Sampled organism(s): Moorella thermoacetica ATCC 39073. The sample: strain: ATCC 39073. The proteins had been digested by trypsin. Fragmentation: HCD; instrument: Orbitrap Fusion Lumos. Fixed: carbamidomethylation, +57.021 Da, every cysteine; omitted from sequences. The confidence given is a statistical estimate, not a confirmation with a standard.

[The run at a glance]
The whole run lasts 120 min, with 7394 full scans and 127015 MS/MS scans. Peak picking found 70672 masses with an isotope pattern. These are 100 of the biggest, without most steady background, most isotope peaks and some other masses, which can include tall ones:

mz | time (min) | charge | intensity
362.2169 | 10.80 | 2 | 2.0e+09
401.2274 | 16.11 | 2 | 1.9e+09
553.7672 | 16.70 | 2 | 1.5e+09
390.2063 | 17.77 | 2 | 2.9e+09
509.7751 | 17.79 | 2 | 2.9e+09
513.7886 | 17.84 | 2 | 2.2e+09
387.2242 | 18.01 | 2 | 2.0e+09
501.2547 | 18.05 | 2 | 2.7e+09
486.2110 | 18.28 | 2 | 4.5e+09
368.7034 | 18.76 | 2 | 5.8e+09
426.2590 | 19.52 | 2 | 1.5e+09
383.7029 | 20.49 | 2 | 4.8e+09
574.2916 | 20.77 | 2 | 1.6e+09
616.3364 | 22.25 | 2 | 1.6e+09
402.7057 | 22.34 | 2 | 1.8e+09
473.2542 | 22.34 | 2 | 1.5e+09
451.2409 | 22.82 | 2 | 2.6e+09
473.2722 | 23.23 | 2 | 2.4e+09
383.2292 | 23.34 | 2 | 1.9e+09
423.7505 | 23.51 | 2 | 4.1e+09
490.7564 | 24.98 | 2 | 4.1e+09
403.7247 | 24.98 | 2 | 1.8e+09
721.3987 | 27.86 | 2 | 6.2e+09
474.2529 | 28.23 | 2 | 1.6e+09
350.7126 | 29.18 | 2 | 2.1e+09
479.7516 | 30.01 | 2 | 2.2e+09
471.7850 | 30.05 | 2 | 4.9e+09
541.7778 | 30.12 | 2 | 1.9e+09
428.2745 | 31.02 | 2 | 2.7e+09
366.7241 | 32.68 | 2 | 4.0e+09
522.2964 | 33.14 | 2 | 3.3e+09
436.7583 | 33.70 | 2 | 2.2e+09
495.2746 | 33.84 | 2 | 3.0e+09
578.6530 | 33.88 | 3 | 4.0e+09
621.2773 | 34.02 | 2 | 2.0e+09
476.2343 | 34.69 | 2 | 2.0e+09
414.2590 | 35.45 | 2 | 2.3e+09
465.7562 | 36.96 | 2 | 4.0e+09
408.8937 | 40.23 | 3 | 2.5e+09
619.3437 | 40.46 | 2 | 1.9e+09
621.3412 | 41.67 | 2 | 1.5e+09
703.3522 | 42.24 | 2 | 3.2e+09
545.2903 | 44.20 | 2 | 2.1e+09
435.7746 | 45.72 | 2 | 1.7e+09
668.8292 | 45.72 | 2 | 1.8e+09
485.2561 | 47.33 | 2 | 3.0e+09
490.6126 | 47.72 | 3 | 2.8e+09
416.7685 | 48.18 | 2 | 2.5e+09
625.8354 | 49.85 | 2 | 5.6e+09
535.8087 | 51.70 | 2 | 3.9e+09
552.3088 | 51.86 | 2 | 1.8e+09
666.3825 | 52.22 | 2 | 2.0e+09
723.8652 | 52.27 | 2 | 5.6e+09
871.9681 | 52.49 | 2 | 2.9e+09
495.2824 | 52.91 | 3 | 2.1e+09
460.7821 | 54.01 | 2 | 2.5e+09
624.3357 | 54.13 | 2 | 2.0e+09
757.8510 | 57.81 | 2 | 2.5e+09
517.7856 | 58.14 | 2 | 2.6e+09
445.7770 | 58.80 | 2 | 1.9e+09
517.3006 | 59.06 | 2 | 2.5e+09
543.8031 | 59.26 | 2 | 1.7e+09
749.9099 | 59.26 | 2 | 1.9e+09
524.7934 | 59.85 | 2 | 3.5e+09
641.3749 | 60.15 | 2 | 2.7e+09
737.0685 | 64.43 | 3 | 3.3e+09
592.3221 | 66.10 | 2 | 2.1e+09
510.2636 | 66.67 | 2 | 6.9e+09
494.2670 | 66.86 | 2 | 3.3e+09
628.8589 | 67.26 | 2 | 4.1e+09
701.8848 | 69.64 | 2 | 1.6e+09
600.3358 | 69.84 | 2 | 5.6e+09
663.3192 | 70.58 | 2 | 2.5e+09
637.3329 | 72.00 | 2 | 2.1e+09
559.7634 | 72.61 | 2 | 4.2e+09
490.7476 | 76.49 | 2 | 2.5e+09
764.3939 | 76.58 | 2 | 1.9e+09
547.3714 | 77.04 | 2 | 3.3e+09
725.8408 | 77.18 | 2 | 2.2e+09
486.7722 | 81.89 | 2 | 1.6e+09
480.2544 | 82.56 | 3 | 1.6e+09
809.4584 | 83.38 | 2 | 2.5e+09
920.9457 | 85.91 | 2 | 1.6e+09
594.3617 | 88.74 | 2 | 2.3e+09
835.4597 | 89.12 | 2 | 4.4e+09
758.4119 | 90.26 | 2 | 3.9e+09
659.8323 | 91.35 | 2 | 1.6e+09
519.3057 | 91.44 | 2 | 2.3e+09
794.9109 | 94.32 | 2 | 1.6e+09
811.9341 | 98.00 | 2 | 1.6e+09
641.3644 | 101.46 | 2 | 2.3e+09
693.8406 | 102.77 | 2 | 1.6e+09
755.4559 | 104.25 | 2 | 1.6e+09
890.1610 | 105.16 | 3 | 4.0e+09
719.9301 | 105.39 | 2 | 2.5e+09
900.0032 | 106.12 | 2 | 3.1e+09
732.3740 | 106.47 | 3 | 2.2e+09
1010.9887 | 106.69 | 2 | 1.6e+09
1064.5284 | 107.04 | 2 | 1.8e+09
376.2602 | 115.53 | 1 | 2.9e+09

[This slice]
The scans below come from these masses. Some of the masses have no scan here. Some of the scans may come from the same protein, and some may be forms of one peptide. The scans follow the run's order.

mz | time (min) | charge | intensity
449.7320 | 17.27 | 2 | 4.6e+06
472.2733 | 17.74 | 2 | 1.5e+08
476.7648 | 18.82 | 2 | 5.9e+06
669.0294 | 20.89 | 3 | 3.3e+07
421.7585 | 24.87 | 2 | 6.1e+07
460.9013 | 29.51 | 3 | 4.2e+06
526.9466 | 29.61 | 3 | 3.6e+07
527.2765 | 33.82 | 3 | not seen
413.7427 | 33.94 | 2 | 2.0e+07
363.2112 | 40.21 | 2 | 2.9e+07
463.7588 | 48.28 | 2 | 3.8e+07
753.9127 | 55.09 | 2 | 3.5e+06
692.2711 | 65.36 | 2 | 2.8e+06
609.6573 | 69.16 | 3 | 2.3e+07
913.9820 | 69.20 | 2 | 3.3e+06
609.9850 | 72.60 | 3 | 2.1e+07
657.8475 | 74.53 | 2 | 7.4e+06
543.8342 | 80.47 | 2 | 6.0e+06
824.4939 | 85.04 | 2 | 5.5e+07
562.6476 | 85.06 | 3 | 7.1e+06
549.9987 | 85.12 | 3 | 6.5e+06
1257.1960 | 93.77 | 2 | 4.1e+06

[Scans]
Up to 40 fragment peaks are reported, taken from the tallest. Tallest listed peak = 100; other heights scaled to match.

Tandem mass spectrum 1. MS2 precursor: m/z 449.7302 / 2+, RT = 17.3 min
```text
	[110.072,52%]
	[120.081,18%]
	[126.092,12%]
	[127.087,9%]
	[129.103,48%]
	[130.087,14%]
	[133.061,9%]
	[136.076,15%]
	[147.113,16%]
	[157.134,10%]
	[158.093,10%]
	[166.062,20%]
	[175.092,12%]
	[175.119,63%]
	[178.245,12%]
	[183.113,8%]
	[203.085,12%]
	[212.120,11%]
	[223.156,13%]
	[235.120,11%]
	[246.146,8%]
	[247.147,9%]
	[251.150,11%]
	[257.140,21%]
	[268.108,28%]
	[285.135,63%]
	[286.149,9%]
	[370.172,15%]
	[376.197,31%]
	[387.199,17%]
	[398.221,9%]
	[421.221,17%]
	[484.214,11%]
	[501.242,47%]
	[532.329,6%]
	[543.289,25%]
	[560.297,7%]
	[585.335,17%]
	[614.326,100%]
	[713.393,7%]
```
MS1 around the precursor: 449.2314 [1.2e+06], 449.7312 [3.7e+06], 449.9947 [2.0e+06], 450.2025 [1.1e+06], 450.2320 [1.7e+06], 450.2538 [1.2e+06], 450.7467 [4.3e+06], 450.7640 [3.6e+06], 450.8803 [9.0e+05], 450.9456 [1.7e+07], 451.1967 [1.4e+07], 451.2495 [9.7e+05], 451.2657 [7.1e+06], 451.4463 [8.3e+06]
Peak assignments: y1 +R (175.119) | y3 +PD (387.199) | y4 +N (501.242) | y5 +I (614.326) | y6++ +H (376.197) | b2 +FH (285.135) | b3 +I (398.221) | y1-NH3 (158.093) | y3-NH3 (370.172) | y4-NH3 (484.214) | a2 (257.140) | internal HI-CO (223.156) | internal HI (251.150) | H immonium (110.072) | F immonium (120.081)
Assignment: FHINPDR - confident, 99%
Protein: 4Fe-4S ferredoxin, iron-sulfur binding protein (Moth_1904, Q2RH85)

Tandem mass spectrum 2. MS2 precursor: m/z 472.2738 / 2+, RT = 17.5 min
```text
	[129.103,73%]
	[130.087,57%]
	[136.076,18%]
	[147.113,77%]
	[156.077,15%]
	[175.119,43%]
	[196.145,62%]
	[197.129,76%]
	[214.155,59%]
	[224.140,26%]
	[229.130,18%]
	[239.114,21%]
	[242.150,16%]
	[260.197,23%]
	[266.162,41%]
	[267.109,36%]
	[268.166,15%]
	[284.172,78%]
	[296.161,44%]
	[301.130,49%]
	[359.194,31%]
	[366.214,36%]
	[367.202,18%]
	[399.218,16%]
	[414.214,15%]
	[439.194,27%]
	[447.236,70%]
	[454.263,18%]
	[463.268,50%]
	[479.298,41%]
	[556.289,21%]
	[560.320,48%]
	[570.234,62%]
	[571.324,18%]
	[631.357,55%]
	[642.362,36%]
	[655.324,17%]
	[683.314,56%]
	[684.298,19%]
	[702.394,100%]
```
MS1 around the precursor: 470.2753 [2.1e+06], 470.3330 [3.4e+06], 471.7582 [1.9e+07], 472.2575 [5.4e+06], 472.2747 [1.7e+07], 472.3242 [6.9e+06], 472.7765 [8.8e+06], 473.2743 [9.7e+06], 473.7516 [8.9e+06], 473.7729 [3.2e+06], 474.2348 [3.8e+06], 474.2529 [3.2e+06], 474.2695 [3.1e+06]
Peak assignments: y1 +K (147.113) | y2 +H (284.172) | y3 +Y (447.236) | y4 +I (560.320) | y5 +A (631.357) | y6 +A (702.394) | b2 +QL (242.150) | b7++ (399.218) | y1-H2O (129.103) | y1-NH3 (130.087) | y2-H2O (266.162) | b2-H2O (224.140) | b3-NH3 (296.161) | b4-H2O (366.214) | b4-NH3 (367.202) | b5-H2O (479.298) | b6-H2O (642.362) | a2 (214.155) | p-H2O++ (463.268) | internal YH (301.130) | internal IYH (414.214) | Y immonium (136.076)
Assignment: QLAAIYHK - confident, 99%
Protein: Thiamine-monophosphate kinase (thiL, Q2RJB8)

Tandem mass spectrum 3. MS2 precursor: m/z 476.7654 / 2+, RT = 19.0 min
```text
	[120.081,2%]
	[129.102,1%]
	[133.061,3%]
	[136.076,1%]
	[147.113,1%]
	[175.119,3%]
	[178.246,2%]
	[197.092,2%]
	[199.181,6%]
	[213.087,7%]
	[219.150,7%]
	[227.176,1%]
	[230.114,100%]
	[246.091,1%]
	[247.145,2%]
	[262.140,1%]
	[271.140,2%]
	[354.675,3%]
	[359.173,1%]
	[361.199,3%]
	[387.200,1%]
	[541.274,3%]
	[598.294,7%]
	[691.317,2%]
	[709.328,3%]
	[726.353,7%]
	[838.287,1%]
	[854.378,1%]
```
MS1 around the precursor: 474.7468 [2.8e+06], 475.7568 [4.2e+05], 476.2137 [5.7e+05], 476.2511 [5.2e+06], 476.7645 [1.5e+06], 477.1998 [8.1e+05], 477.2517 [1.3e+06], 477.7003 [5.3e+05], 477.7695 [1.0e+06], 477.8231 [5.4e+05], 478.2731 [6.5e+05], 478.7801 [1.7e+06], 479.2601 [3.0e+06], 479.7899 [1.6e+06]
Peak assignments: y1 +R (175.119) | y3 +PD (387.200) | y5 +PG (541.274) | y5++ (271.140) | y6 +G (598.294) | y7 +Q (726.353) | b2 +LI (227.176) | y7-NH3 (709.328) | y7-H2O++ (354.675) | a2 (199.181)
Assignment: LIQGPGPDR - confident, 99%
Protein: ABC transporter related protein (Moth_0467, Q2RL91)

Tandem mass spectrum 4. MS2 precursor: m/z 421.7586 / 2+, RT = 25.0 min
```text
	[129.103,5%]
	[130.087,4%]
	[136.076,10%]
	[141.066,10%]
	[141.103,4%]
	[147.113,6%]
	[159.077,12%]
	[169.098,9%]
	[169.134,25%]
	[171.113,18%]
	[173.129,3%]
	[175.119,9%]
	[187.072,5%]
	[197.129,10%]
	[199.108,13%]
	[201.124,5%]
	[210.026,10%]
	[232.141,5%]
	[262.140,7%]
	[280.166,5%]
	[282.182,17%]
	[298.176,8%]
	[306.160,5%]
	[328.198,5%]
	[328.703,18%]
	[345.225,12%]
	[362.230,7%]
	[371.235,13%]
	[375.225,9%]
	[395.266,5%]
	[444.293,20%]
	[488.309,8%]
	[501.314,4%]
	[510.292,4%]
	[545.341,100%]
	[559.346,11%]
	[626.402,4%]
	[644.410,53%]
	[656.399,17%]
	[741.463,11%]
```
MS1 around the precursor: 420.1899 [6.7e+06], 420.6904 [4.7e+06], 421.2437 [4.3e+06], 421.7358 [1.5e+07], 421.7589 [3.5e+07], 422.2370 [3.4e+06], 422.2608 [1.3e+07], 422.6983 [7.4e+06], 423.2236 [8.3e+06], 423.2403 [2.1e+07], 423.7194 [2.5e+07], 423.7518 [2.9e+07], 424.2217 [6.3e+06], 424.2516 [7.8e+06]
Peak assignments: y1 +R (175.119) | y2 +G (232.141) | y3 +I (345.225) | y4 +V (444.293) | y5 +T (545.341) | y6 +V (644.410) | y7 +P (741.463) | y7++ (371.235) | b2 +TP (199.108) | b3 +V (298.176) | y3-NH3 (328.198) | y6-H2O (626.402) | y7-H2O++ (362.230) | b3-H2O (280.166) | a2 (171.113) | internal PV-CO (169.134) | internal VT-CO (173.129) | internal PV (197.129) | internal VT (201.124)
Assignment: TPVTVIGR - confident, 99%
Protein: Thiamine-monophosphate kinase (thiL, Q2RJB8)

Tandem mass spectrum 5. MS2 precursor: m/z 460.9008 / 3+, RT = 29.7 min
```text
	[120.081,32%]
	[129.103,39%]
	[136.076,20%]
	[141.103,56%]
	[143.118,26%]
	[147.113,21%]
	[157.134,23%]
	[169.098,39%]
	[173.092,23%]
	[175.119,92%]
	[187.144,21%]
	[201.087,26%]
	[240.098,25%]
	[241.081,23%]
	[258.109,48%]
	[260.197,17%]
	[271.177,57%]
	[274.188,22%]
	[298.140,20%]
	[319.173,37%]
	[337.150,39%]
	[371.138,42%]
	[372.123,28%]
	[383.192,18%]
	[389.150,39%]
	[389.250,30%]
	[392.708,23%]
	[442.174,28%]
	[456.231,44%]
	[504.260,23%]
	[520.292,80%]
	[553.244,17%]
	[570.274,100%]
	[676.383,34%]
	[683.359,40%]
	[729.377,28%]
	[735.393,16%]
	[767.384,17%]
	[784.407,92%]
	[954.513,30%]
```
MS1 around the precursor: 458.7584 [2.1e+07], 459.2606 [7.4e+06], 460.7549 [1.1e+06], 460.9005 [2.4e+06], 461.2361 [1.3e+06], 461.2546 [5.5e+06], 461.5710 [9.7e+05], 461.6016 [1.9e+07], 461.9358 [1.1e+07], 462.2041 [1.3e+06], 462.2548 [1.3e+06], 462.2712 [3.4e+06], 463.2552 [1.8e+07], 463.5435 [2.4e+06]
Peak assignments: y1 +R (175.119) | y3 +SG (319.173) | y4 +H (456.231) | y5 +N (570.274) | y6 +I (683.359) | y7 +T (784.407) | y7++ (392.708) | y9 +GI (954.513) | b2 +PA (169.098) | b3 +E (298.140) | y5-NH3 (553.244) | y7-NH3 (767.384) | a2 (141.103) | internal AE-CO (173.092) | internal AE (201.087)
Assignment: PAEEGITINHSGR - confident, 99%
Protein: Thiamine-monophosphate kinase (thiL, Q2RJB8)

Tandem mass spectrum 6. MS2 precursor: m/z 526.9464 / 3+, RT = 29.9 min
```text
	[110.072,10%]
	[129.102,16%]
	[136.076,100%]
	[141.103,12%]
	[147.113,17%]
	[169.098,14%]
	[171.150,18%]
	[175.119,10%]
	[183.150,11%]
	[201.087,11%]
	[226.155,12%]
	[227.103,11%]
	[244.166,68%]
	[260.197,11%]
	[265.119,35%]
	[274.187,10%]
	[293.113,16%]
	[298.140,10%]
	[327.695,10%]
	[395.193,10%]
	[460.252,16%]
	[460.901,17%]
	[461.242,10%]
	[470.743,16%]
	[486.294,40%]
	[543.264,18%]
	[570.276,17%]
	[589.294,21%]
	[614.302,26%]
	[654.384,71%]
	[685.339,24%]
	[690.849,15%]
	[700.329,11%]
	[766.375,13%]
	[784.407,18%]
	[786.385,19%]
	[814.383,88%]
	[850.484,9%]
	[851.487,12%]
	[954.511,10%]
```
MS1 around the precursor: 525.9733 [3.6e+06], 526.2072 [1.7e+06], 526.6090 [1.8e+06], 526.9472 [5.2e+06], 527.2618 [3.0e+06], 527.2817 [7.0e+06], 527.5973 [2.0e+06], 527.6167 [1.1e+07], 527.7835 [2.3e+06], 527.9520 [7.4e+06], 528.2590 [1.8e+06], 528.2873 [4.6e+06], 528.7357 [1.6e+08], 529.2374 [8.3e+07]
Compared with scan 5, the neutral mass is about 198.14 Da heavier. Recurring here: scan 5's y1, y5, y7 and y9.
Peak assignments: y1 +R (175.119) | y5 (570.276) | y7 +TI (784.407) | y9 +GI (954.511) | y13++ (690.849) | y13+++ (460.901) | a2 (171.150) | H immonium (110.072)
Assignment: VVPAEEGITINHSGR - probable, 90%
Protein: Thiamine-monophosphate kinase (thiL, Q2RJB8)
Likely interfering peptide: RGSGQGAAEIPAPEIK (3+, m/z 527.62): y1 (147.113) | y2 (260.197) | y4 (486.294) | b6 (543.264) | b7 (614.302) | y6 (654.384) | b8 (685.339) | b9 (814.383)

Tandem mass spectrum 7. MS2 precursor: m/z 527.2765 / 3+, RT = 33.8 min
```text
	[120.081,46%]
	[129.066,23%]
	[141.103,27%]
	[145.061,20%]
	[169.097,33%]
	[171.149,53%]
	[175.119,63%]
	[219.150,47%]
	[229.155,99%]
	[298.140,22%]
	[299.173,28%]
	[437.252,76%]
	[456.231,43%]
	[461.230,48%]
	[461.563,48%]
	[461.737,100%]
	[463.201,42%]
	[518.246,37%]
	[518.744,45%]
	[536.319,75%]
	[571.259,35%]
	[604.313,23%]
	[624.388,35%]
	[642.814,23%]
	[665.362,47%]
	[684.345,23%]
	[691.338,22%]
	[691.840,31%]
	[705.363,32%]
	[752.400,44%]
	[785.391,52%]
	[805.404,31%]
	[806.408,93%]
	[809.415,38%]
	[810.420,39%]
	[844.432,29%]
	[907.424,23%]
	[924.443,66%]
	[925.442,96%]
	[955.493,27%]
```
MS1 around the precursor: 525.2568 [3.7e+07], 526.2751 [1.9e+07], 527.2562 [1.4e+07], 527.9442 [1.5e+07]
Relative to scan 6, the neutral mass is about 0.99 Da heavier. The peaks in common include that scan's y1. Shifted by that mass, divided by the ion's charge: scan 6's y5 to 571.259, y7 to 785.391, y9 to 955.493, y13++ to 691.338, y13+++ to 461.230.
Peak assignments: y1 +R (175.119) | y4 +HSG (456.231) | y5 +N(deam) (571.259) | y6 +I (684.345) | y7 +T (785.391) | y9 +GI (955.493) | y12++ +AEE (642.814) | y13++ +P (691.338) | y13+++ (461.230) | a2 (171.149) | y13+++ 13C (461.563) | y13++ 13C (691.840)
Assignment: VVPAEEGITIN(deam)HSGR - confident, 99%
Protein: Thiamine-monophosphate kinase (thiL, Q2RJB8)

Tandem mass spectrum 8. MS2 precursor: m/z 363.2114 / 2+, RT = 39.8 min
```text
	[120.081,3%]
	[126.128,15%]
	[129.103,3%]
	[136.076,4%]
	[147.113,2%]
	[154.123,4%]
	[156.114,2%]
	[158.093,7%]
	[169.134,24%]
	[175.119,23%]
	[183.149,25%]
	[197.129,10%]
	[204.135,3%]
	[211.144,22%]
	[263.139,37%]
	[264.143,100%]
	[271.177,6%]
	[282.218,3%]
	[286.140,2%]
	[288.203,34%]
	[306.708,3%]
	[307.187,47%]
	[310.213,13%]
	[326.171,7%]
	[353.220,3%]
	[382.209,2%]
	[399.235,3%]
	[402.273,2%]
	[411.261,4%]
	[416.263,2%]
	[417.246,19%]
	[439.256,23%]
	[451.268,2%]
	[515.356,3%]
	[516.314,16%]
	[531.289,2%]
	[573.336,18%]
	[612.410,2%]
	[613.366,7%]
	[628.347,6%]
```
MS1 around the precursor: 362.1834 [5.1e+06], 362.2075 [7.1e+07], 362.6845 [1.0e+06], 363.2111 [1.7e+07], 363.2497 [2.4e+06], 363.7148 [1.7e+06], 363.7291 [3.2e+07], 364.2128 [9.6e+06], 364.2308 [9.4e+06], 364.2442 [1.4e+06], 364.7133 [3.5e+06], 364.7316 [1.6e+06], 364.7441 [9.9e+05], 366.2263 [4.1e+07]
Peak assignments: -
Assignment: not identified

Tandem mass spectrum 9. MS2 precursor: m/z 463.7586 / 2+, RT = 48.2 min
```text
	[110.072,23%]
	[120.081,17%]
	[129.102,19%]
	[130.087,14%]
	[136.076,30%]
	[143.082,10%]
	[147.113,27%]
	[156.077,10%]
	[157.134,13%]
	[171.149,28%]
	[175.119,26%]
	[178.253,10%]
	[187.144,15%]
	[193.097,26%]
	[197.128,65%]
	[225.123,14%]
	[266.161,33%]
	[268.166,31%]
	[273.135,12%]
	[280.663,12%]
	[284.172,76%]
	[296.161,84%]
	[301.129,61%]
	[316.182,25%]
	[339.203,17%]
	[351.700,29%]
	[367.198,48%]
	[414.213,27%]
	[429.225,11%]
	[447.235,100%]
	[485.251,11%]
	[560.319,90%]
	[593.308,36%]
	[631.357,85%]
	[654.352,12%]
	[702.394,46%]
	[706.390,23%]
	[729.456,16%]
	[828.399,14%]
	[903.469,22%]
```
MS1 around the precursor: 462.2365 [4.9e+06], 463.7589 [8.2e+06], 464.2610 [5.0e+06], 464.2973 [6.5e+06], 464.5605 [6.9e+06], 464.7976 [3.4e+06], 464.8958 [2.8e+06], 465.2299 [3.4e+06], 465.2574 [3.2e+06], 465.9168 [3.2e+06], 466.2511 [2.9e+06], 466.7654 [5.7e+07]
Against scan 2, this peptide measures about 17.03 Da lighter. Shared peaks include scan 2's y1, y2, y3, y4, y5 and y6. Shifted by that mass: scan 2's b2 to 225.123.
Peak assignments: y1 +K (147.113) | y2 +H (284.172) | y3 +Y (447.235) | y4 +I (560.319) | y4++ (280.663) | y5 +A (631.357) | y5++ (316.182) | y6 +A (702.394) | y6++ (351.700) | b2 +(pyro)-QL (225.123) | b3 +A (296.161) | b4 +A (367.198) | y1-H2O (129.102) | y1-NH3 (130.087) | y2-H2O (266.161) | y3-H2O (429.225) | a2 (197.128) | a3 (268.166) | a4 (339.203) | internal AA (143.082) | internal YH-CO (273.135) | internal YH (301.129) | internal IYH (414.213) | internal AIYH (485.251) | H immonium (110.072) | Y immonium (136.076)
Assignment: (pyro)-QLAAIYHK - confident, 99%
Protein: Thiamine-monophosphate kinase (thiL, Q2RJB8)

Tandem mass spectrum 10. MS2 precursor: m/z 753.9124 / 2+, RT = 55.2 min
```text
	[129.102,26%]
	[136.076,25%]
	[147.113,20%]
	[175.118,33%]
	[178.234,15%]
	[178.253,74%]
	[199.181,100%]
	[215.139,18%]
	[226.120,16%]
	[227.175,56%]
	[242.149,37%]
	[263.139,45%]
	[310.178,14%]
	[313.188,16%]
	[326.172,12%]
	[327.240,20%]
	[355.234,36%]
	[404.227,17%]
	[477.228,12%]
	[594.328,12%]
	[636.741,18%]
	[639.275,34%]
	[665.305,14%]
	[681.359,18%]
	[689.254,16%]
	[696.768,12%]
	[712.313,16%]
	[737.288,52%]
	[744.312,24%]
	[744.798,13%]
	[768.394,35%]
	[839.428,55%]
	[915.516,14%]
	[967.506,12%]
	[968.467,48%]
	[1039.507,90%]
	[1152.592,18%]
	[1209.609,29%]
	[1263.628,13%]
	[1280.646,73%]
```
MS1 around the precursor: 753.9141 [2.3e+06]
Peak assignments: y1 +K (147.113) | y2 +Y (310.178) | y5 +GQV (594.328) | y6 +S (681.359) | y7 +S (768.394) | y8 +A (839.428) | y9 +E (968.467) | y10 +A (1039.507) | y11 +L (1152.592) | y12 +G (1209.609) | y13 +A (1280.646) | b2 +II (227.175) | b4 +AG (355.234) | y1-H2O (129.102) | y13-NH3 (1263.628) | a2 (199.181) | a4 (327.240) | internal IAG (242.149) | internal VY (263.139) | internal AGLA (313.188) | Y immonium (136.076)
Assignment: IIAGLAEASSGQVYK - confident, 99%
Protein: ABC transporter related protein (Moth_0467, Q2RL91)

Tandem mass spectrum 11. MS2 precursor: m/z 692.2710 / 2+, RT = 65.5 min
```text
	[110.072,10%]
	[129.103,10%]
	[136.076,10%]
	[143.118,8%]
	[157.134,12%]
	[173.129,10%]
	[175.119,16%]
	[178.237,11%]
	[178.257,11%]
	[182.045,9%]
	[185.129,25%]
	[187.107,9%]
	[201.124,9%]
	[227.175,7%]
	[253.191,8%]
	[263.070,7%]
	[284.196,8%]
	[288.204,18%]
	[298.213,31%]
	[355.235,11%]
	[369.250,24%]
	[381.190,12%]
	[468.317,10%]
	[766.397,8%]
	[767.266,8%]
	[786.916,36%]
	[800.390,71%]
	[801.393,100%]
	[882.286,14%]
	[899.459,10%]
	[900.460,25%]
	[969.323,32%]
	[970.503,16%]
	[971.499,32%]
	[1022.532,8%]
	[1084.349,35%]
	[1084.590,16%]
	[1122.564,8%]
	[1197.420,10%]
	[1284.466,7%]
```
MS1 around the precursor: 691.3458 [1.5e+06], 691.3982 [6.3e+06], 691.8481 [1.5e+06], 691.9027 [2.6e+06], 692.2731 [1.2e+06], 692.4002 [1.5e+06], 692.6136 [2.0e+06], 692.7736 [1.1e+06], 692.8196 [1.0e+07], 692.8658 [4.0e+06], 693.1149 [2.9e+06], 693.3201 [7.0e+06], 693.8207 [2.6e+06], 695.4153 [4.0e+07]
Peak assignments: -
Assignment: no peptide assigned

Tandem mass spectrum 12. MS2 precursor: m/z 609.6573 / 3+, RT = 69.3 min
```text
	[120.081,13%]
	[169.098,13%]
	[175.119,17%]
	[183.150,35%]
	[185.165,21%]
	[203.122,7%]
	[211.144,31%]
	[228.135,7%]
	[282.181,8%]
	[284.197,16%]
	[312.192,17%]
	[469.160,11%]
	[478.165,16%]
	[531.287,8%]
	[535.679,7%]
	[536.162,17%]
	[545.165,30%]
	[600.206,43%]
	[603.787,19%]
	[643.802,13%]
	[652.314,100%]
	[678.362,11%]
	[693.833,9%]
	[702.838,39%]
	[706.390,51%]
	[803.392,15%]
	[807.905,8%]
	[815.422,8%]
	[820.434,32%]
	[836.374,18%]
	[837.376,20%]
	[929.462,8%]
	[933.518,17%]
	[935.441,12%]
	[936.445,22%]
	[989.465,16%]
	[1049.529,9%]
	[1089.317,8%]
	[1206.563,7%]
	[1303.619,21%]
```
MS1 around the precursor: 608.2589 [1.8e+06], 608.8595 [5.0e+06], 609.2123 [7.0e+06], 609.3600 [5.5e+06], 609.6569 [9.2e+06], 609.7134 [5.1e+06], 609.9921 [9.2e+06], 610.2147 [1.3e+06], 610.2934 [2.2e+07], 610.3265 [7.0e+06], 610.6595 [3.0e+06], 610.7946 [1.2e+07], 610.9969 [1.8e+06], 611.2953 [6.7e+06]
Peak assignments: y1 +R (175.119) | y4 +QLD (531.287) | y5 +F (678.362) | y6 +H (815.422) | y7 +N (929.462) | y10 +GGY (1206.563) | y10++ (603.787) | y11 +P (1303.619) | y11++ (652.314) | y12++ +T (702.838) | y14++ +PL (807.905) | y11-NH3++ (643.802) | y12-H2O++ (693.833) | a2 (185.165) | internal PLT (312.192) | F immonium (120.081)
Assignment: VLPLTPGGYNHFQLDR - confident, 99%
Protein: Thiamine-monophosphate kinase (thiL, Q2RJB8)

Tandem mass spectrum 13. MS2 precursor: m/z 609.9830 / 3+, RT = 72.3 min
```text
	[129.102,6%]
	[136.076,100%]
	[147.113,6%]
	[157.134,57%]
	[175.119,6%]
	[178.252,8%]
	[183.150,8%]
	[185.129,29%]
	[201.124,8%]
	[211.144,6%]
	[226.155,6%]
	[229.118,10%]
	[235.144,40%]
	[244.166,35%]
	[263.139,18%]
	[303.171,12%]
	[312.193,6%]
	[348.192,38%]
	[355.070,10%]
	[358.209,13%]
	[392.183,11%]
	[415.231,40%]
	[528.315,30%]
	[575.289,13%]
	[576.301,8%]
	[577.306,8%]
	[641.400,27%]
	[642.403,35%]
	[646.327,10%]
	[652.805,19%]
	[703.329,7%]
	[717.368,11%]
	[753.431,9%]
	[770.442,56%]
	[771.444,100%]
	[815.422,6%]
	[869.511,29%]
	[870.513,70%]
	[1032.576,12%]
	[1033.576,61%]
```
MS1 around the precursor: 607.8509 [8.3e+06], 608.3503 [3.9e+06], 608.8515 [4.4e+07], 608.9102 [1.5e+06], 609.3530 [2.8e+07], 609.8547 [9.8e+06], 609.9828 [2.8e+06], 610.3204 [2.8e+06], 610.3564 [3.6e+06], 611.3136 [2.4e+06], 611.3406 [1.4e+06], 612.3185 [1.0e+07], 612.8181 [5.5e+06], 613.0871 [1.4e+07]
Peak assignments: y1 +R (175.119) | y6 (815.422) | y11++ (652.805) | y12++ +T (703.329) | Y immonium (136.076)
Assignment: VLPLTPGGYN(deam)HFQLDR - possible, 45%; else something else - possible, 55%
Protein: Thiamine-monophosphate kinase (thiL, Q2RJB8), if the peptide is right

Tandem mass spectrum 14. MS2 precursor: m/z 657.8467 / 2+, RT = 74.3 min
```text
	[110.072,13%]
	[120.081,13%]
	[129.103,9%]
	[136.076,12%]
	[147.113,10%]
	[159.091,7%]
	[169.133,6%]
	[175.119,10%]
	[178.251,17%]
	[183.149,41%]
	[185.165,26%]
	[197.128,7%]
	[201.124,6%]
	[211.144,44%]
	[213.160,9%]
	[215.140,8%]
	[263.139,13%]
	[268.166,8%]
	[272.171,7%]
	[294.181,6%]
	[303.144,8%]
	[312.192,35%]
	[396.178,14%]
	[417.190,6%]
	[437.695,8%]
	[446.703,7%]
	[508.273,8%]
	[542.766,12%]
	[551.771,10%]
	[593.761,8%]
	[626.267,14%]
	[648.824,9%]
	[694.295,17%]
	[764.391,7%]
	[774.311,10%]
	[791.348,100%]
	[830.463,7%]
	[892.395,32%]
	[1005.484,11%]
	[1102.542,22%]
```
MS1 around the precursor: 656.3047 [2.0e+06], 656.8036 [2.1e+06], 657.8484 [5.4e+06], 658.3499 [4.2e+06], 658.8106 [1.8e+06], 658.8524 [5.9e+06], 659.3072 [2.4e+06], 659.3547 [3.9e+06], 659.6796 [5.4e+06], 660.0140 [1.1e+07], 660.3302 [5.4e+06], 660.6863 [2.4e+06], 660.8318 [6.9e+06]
Relative to scan 12, this peptide measures about 512.27 Da lighter. Shifted by that mass, divided by the ion's charge: scan 12's y6 to 303.144 (y2 here), y7 to 417.190 (y3 here), y10 to 694.295 (y6 here), y11 to 791.348 (y7 here), y11++ to 396.178 (y7++ here).
Peak assignments: y2 +HF (303.144) | y3 +N (417.190) | y6 +GGY (694.295) | y7 +P (791.348) | y7++ (396.178) | y8 +T (892.395) | y8++ (446.703) | y9 +L (1005.484) | y10 +P (1102.542) | y10++ (551.771) | b2 +VL (213.160) | y7-NH3 (774.311) | y8-H2O++ (437.695) | y10-H2O++ (542.766) | a2 (185.165) | internal LP-CO (183.149) | internal LT-H2O (197.128) | internal LP (211.144) | internal LT (215.140) | internal PLT-H2O (294.181) | internal PLT (312.192) | internal PGGYNH (626.267) | H immonium (110.072) | F immonium (120.081) | Y immonium (136.076)
Assignment: VLPLTPGGYNHF - confident, 99%
Protein: Thiamine-monophosphate kinase (thiL, Q2RJB8)

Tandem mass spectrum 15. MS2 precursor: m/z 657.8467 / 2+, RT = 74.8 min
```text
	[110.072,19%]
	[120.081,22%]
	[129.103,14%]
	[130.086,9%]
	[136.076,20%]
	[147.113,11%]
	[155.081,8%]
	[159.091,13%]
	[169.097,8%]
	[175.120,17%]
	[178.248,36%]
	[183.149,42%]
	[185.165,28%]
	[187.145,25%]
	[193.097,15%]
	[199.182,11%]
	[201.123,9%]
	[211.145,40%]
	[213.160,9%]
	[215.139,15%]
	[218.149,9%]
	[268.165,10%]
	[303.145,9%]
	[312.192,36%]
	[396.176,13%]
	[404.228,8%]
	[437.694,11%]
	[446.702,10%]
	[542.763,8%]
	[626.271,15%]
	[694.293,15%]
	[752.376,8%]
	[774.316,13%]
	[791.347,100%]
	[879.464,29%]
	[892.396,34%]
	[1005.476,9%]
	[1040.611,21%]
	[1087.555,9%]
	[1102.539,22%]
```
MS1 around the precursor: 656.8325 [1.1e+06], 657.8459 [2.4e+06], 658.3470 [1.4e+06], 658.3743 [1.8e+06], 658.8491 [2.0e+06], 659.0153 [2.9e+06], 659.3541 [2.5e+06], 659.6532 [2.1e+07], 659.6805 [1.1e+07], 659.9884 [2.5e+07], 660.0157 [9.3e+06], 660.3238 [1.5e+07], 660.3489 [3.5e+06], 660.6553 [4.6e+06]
Same precursor as scan 14. Recurring here: that scan's y2, y6, y7, y7++, y8, y8++, y9 and y10.
Peak assignments: y2 +HF (303.145) | y6 (694.293) | y7 +P (791.347) | y7++ (396.176) | y8 +T (892.396) | y8++ (446.702) | y9 +L (1005.476) | y10 +P (1102.539) | b2 +VL (213.160) | y7-NH3 (774.316) | y8-H2O++ (437.694) | y10-H2O++ (542.763) | a2 (185.165) | internal PG (155.081) | internal LP-CO (183.149) | internal LT-CO (187.145) | internal LP (211.145) | internal LT (215.139) | internal PLT (312.192) | internal PGGYNH (626.271) | H immonium (110.072) | F immonium (120.081) | Y immonium (136.076)
Assignment: VLPLTPGGYNHF - confident, 99%
Protein: Thiamine-monophosphate kinase (thiL, Q2RJB8)

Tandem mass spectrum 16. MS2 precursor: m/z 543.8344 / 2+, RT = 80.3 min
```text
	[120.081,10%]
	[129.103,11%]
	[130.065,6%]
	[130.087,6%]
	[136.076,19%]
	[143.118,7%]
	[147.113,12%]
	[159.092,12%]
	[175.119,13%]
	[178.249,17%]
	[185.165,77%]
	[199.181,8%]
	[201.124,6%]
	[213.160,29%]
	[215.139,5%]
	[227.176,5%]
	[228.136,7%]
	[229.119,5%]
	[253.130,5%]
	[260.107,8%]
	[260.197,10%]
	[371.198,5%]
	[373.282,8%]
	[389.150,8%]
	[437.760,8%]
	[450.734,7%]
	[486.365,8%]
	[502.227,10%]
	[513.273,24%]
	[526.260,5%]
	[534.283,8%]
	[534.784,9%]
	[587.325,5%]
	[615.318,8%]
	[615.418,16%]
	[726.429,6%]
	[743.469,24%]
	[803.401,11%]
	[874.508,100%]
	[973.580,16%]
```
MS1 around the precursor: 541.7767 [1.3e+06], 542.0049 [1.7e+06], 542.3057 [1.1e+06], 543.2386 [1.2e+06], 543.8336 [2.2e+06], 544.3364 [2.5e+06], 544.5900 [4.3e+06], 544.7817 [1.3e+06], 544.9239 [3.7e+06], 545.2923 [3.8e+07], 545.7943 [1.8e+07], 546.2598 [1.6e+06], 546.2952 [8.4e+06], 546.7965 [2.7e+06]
Peak assignments: y1 +K (147.113) | y2 +L (260.197) | y3 +L (373.282) | y4 +L (486.365) | y6 +QE (743.469) | y7 +M (874.508) | y7++ (437.760) | y8 +V (973.580) | b2 +LV (213.160) | y1-H2O (129.103) | y1-NH3 (130.087) | a2 (185.165) | internal LL-CO (199.181) | internal LL (227.176) | internal MQ (260.107) | internal MQE (389.150)
Assignment: LVMQELLLK - confident, 99%
Protein: ABC transporter related protein (Moth_0467, Q2RL91)

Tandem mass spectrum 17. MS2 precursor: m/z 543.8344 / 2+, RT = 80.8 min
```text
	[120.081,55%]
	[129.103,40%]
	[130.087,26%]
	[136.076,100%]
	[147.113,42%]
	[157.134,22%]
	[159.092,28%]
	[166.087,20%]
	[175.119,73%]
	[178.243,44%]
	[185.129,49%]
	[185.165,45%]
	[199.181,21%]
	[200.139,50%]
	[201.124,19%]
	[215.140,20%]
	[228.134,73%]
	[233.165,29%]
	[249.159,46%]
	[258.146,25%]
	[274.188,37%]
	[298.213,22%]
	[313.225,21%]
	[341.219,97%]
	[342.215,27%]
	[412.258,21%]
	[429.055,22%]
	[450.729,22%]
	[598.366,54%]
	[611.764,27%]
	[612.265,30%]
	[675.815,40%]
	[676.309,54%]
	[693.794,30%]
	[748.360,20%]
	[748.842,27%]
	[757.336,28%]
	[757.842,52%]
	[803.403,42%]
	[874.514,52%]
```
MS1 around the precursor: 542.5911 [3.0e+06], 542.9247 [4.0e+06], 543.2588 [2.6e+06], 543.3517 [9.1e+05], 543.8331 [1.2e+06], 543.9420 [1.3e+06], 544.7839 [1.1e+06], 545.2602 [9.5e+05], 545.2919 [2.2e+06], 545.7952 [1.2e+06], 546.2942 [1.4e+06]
Peak assignments: y1 +K (147.113) | y7 (874.514) | y1-H2O (129.103) | y1-NH3 (130.087) | a2 (185.165)
Assignment: LVMQELLLK - probable, 90%
Protein: ABC transporter related protein (Moth_0467, Q2RL91)

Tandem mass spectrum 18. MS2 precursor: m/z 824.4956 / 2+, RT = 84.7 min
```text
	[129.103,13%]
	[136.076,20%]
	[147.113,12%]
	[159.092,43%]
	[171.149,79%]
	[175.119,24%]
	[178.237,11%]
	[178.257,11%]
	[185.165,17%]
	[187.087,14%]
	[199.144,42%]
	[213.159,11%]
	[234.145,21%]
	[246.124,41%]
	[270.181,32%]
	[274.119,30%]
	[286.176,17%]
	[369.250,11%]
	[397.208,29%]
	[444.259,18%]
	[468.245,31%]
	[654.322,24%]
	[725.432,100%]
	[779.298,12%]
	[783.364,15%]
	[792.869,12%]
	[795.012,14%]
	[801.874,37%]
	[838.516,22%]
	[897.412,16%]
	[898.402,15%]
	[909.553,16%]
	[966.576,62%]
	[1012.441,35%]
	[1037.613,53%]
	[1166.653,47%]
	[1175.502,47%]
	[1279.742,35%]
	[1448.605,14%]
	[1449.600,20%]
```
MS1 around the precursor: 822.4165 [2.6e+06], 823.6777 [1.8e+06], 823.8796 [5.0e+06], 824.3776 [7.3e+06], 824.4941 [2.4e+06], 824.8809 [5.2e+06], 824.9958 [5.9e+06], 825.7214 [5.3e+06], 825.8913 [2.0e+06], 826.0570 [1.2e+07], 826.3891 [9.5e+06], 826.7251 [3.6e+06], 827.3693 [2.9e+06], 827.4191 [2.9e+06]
Peak assignments: y1 +R (175.119) | y4 +PAT (444.259) | y7 +PIA (725.432) | y8 +I (838.516) | y9 +A (909.553) | y10 +G (966.576) | y11 +A (1037.613) | y12 +E (1166.653) | y13 +L (1279.742) | b3 +VGI (270.181) | b4 +V (369.250) | a2 (129.103)
Assignment: VGIVLEAGAIPIAPATR - confident, 99%
Protein: Thiamine-monophosphate kinase (thiL, Q2RJB8)
Likely interfering peptide: VVSWYDNEWAYSK (2+, m/z 823.88): y1 (147.113) | b2 (199.144) | y2 (234.145) | b3 (286.176) | y3 (397.208) | y4 (468.245) | y5 (654.322) | y6 (783.364) | y7 (897.412) | y8 (1012.441) | y9 (1175.502) | y11 (1448.605)

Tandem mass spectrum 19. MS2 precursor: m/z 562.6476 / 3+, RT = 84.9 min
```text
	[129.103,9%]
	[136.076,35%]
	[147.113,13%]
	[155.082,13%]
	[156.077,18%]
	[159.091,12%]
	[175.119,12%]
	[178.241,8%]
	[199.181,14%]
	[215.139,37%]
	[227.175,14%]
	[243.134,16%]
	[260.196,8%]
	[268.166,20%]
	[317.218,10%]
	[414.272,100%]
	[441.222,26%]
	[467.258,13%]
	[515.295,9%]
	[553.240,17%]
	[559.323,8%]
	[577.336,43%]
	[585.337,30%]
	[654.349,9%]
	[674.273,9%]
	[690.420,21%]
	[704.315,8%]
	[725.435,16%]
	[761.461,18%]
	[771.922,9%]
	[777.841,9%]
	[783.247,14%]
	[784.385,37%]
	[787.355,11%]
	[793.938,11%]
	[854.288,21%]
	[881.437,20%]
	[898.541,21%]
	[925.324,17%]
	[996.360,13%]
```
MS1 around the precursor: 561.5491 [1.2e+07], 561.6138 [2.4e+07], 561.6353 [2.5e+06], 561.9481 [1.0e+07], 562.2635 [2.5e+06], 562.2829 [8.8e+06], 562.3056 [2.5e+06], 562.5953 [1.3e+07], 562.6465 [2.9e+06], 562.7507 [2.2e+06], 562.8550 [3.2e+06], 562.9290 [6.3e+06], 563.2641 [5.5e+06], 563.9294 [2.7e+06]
Peak assignments: y1 +R (175.119) | y5 (515.295) | y7 +PI (725.435) | y16++ (793.938) | a2 (129.103)
Assignment: VGIVLEAGAIPIAPATR + a calcium ion in place of two protons (+37.947 Da) (site open) - possible, 40%; else something else - possible, 60%
Protein: Thiamine-monophosphate kinase (thiL, Q2RJB8), if the peptide is right

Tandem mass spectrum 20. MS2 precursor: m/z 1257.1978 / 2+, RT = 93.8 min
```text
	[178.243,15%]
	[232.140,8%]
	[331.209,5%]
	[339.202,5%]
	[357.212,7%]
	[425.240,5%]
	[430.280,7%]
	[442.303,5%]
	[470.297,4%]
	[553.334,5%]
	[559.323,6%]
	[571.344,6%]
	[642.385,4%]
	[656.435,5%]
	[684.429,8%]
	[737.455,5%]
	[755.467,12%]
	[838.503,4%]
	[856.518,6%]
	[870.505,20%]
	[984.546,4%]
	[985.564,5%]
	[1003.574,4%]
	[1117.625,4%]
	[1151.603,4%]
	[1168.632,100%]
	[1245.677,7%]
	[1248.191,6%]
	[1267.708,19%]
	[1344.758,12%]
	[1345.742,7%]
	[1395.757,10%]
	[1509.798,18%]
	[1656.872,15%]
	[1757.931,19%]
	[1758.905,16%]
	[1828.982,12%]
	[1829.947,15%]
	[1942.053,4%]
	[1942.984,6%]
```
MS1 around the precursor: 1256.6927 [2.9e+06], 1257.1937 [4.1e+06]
Peak assignments: -
Assignment: no confident match

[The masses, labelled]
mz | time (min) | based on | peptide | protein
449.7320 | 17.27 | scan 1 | FHINPDR | 4Fe-4S ferredoxin, iron-sulfur binding protein (Q2RH85)
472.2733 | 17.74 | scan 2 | QLAAIYHK | thiL
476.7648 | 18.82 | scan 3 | LIQGPGPDR | ABC transporter related protein (Q2RL91)
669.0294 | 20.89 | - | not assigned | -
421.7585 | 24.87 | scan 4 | TPVTVIGR | thiL
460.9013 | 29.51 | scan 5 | PAEEGITINHSGR | thiL
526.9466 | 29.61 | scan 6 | VVPAEEGITINHSGR | thiL
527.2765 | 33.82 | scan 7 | VVPAEEGITIN(deam)HSGR | thiL
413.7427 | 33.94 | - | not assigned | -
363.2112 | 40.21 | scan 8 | not assigned | -
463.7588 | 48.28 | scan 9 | (pyro)-QLAAIYHK | thiL
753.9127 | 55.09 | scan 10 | IIAGLAEASSGQVYK | ABC transporter related protein (Q2RL91)
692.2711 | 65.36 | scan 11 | not assigned | -
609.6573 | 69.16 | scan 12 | VLPLTPGGYNHFQLDR | thiL
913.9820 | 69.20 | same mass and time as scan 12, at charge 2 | VLPLTPGGYNHFQLDR | thiL
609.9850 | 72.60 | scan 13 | VLPLTPGGYN(deam)HFQLDR (only a guess) | thiL, if the peptide is right
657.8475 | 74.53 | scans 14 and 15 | VLPLTPGGYNHF | thiL
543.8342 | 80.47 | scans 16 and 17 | LVMQELLLK | ABC transporter related protein (Q2RL91)
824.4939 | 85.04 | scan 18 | VGIVLEAGAIPIAPATR | thiL
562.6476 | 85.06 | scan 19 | VGIVLEAGAIPIAPATR with a calcium ion in place of two protons (+37.947 Da) (unlocalised) (only a guess) | thiL, if the peptide is right
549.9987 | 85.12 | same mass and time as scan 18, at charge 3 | VGIVLEAGAIPIAPATR | thiL
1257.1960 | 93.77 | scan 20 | not assigned | -

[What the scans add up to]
- Scans 2, 4, 5, 6, 7, 9, 12, 14, 15 and 18: 7 peptides of Thiamine-monophosphate kinase (thiL, Q2RJB8). These scans cover residues 238-262 and 299-337 of its 337 residues. Scans 13 and 19 may belong here too.
- Scans 3, 10, 16 and 17: 3 peptides of ABC transporter related protein (Moth_0467, Q2RL91). These scans cover residues 62-76, 80-88 and 181-189 of its 274 residues.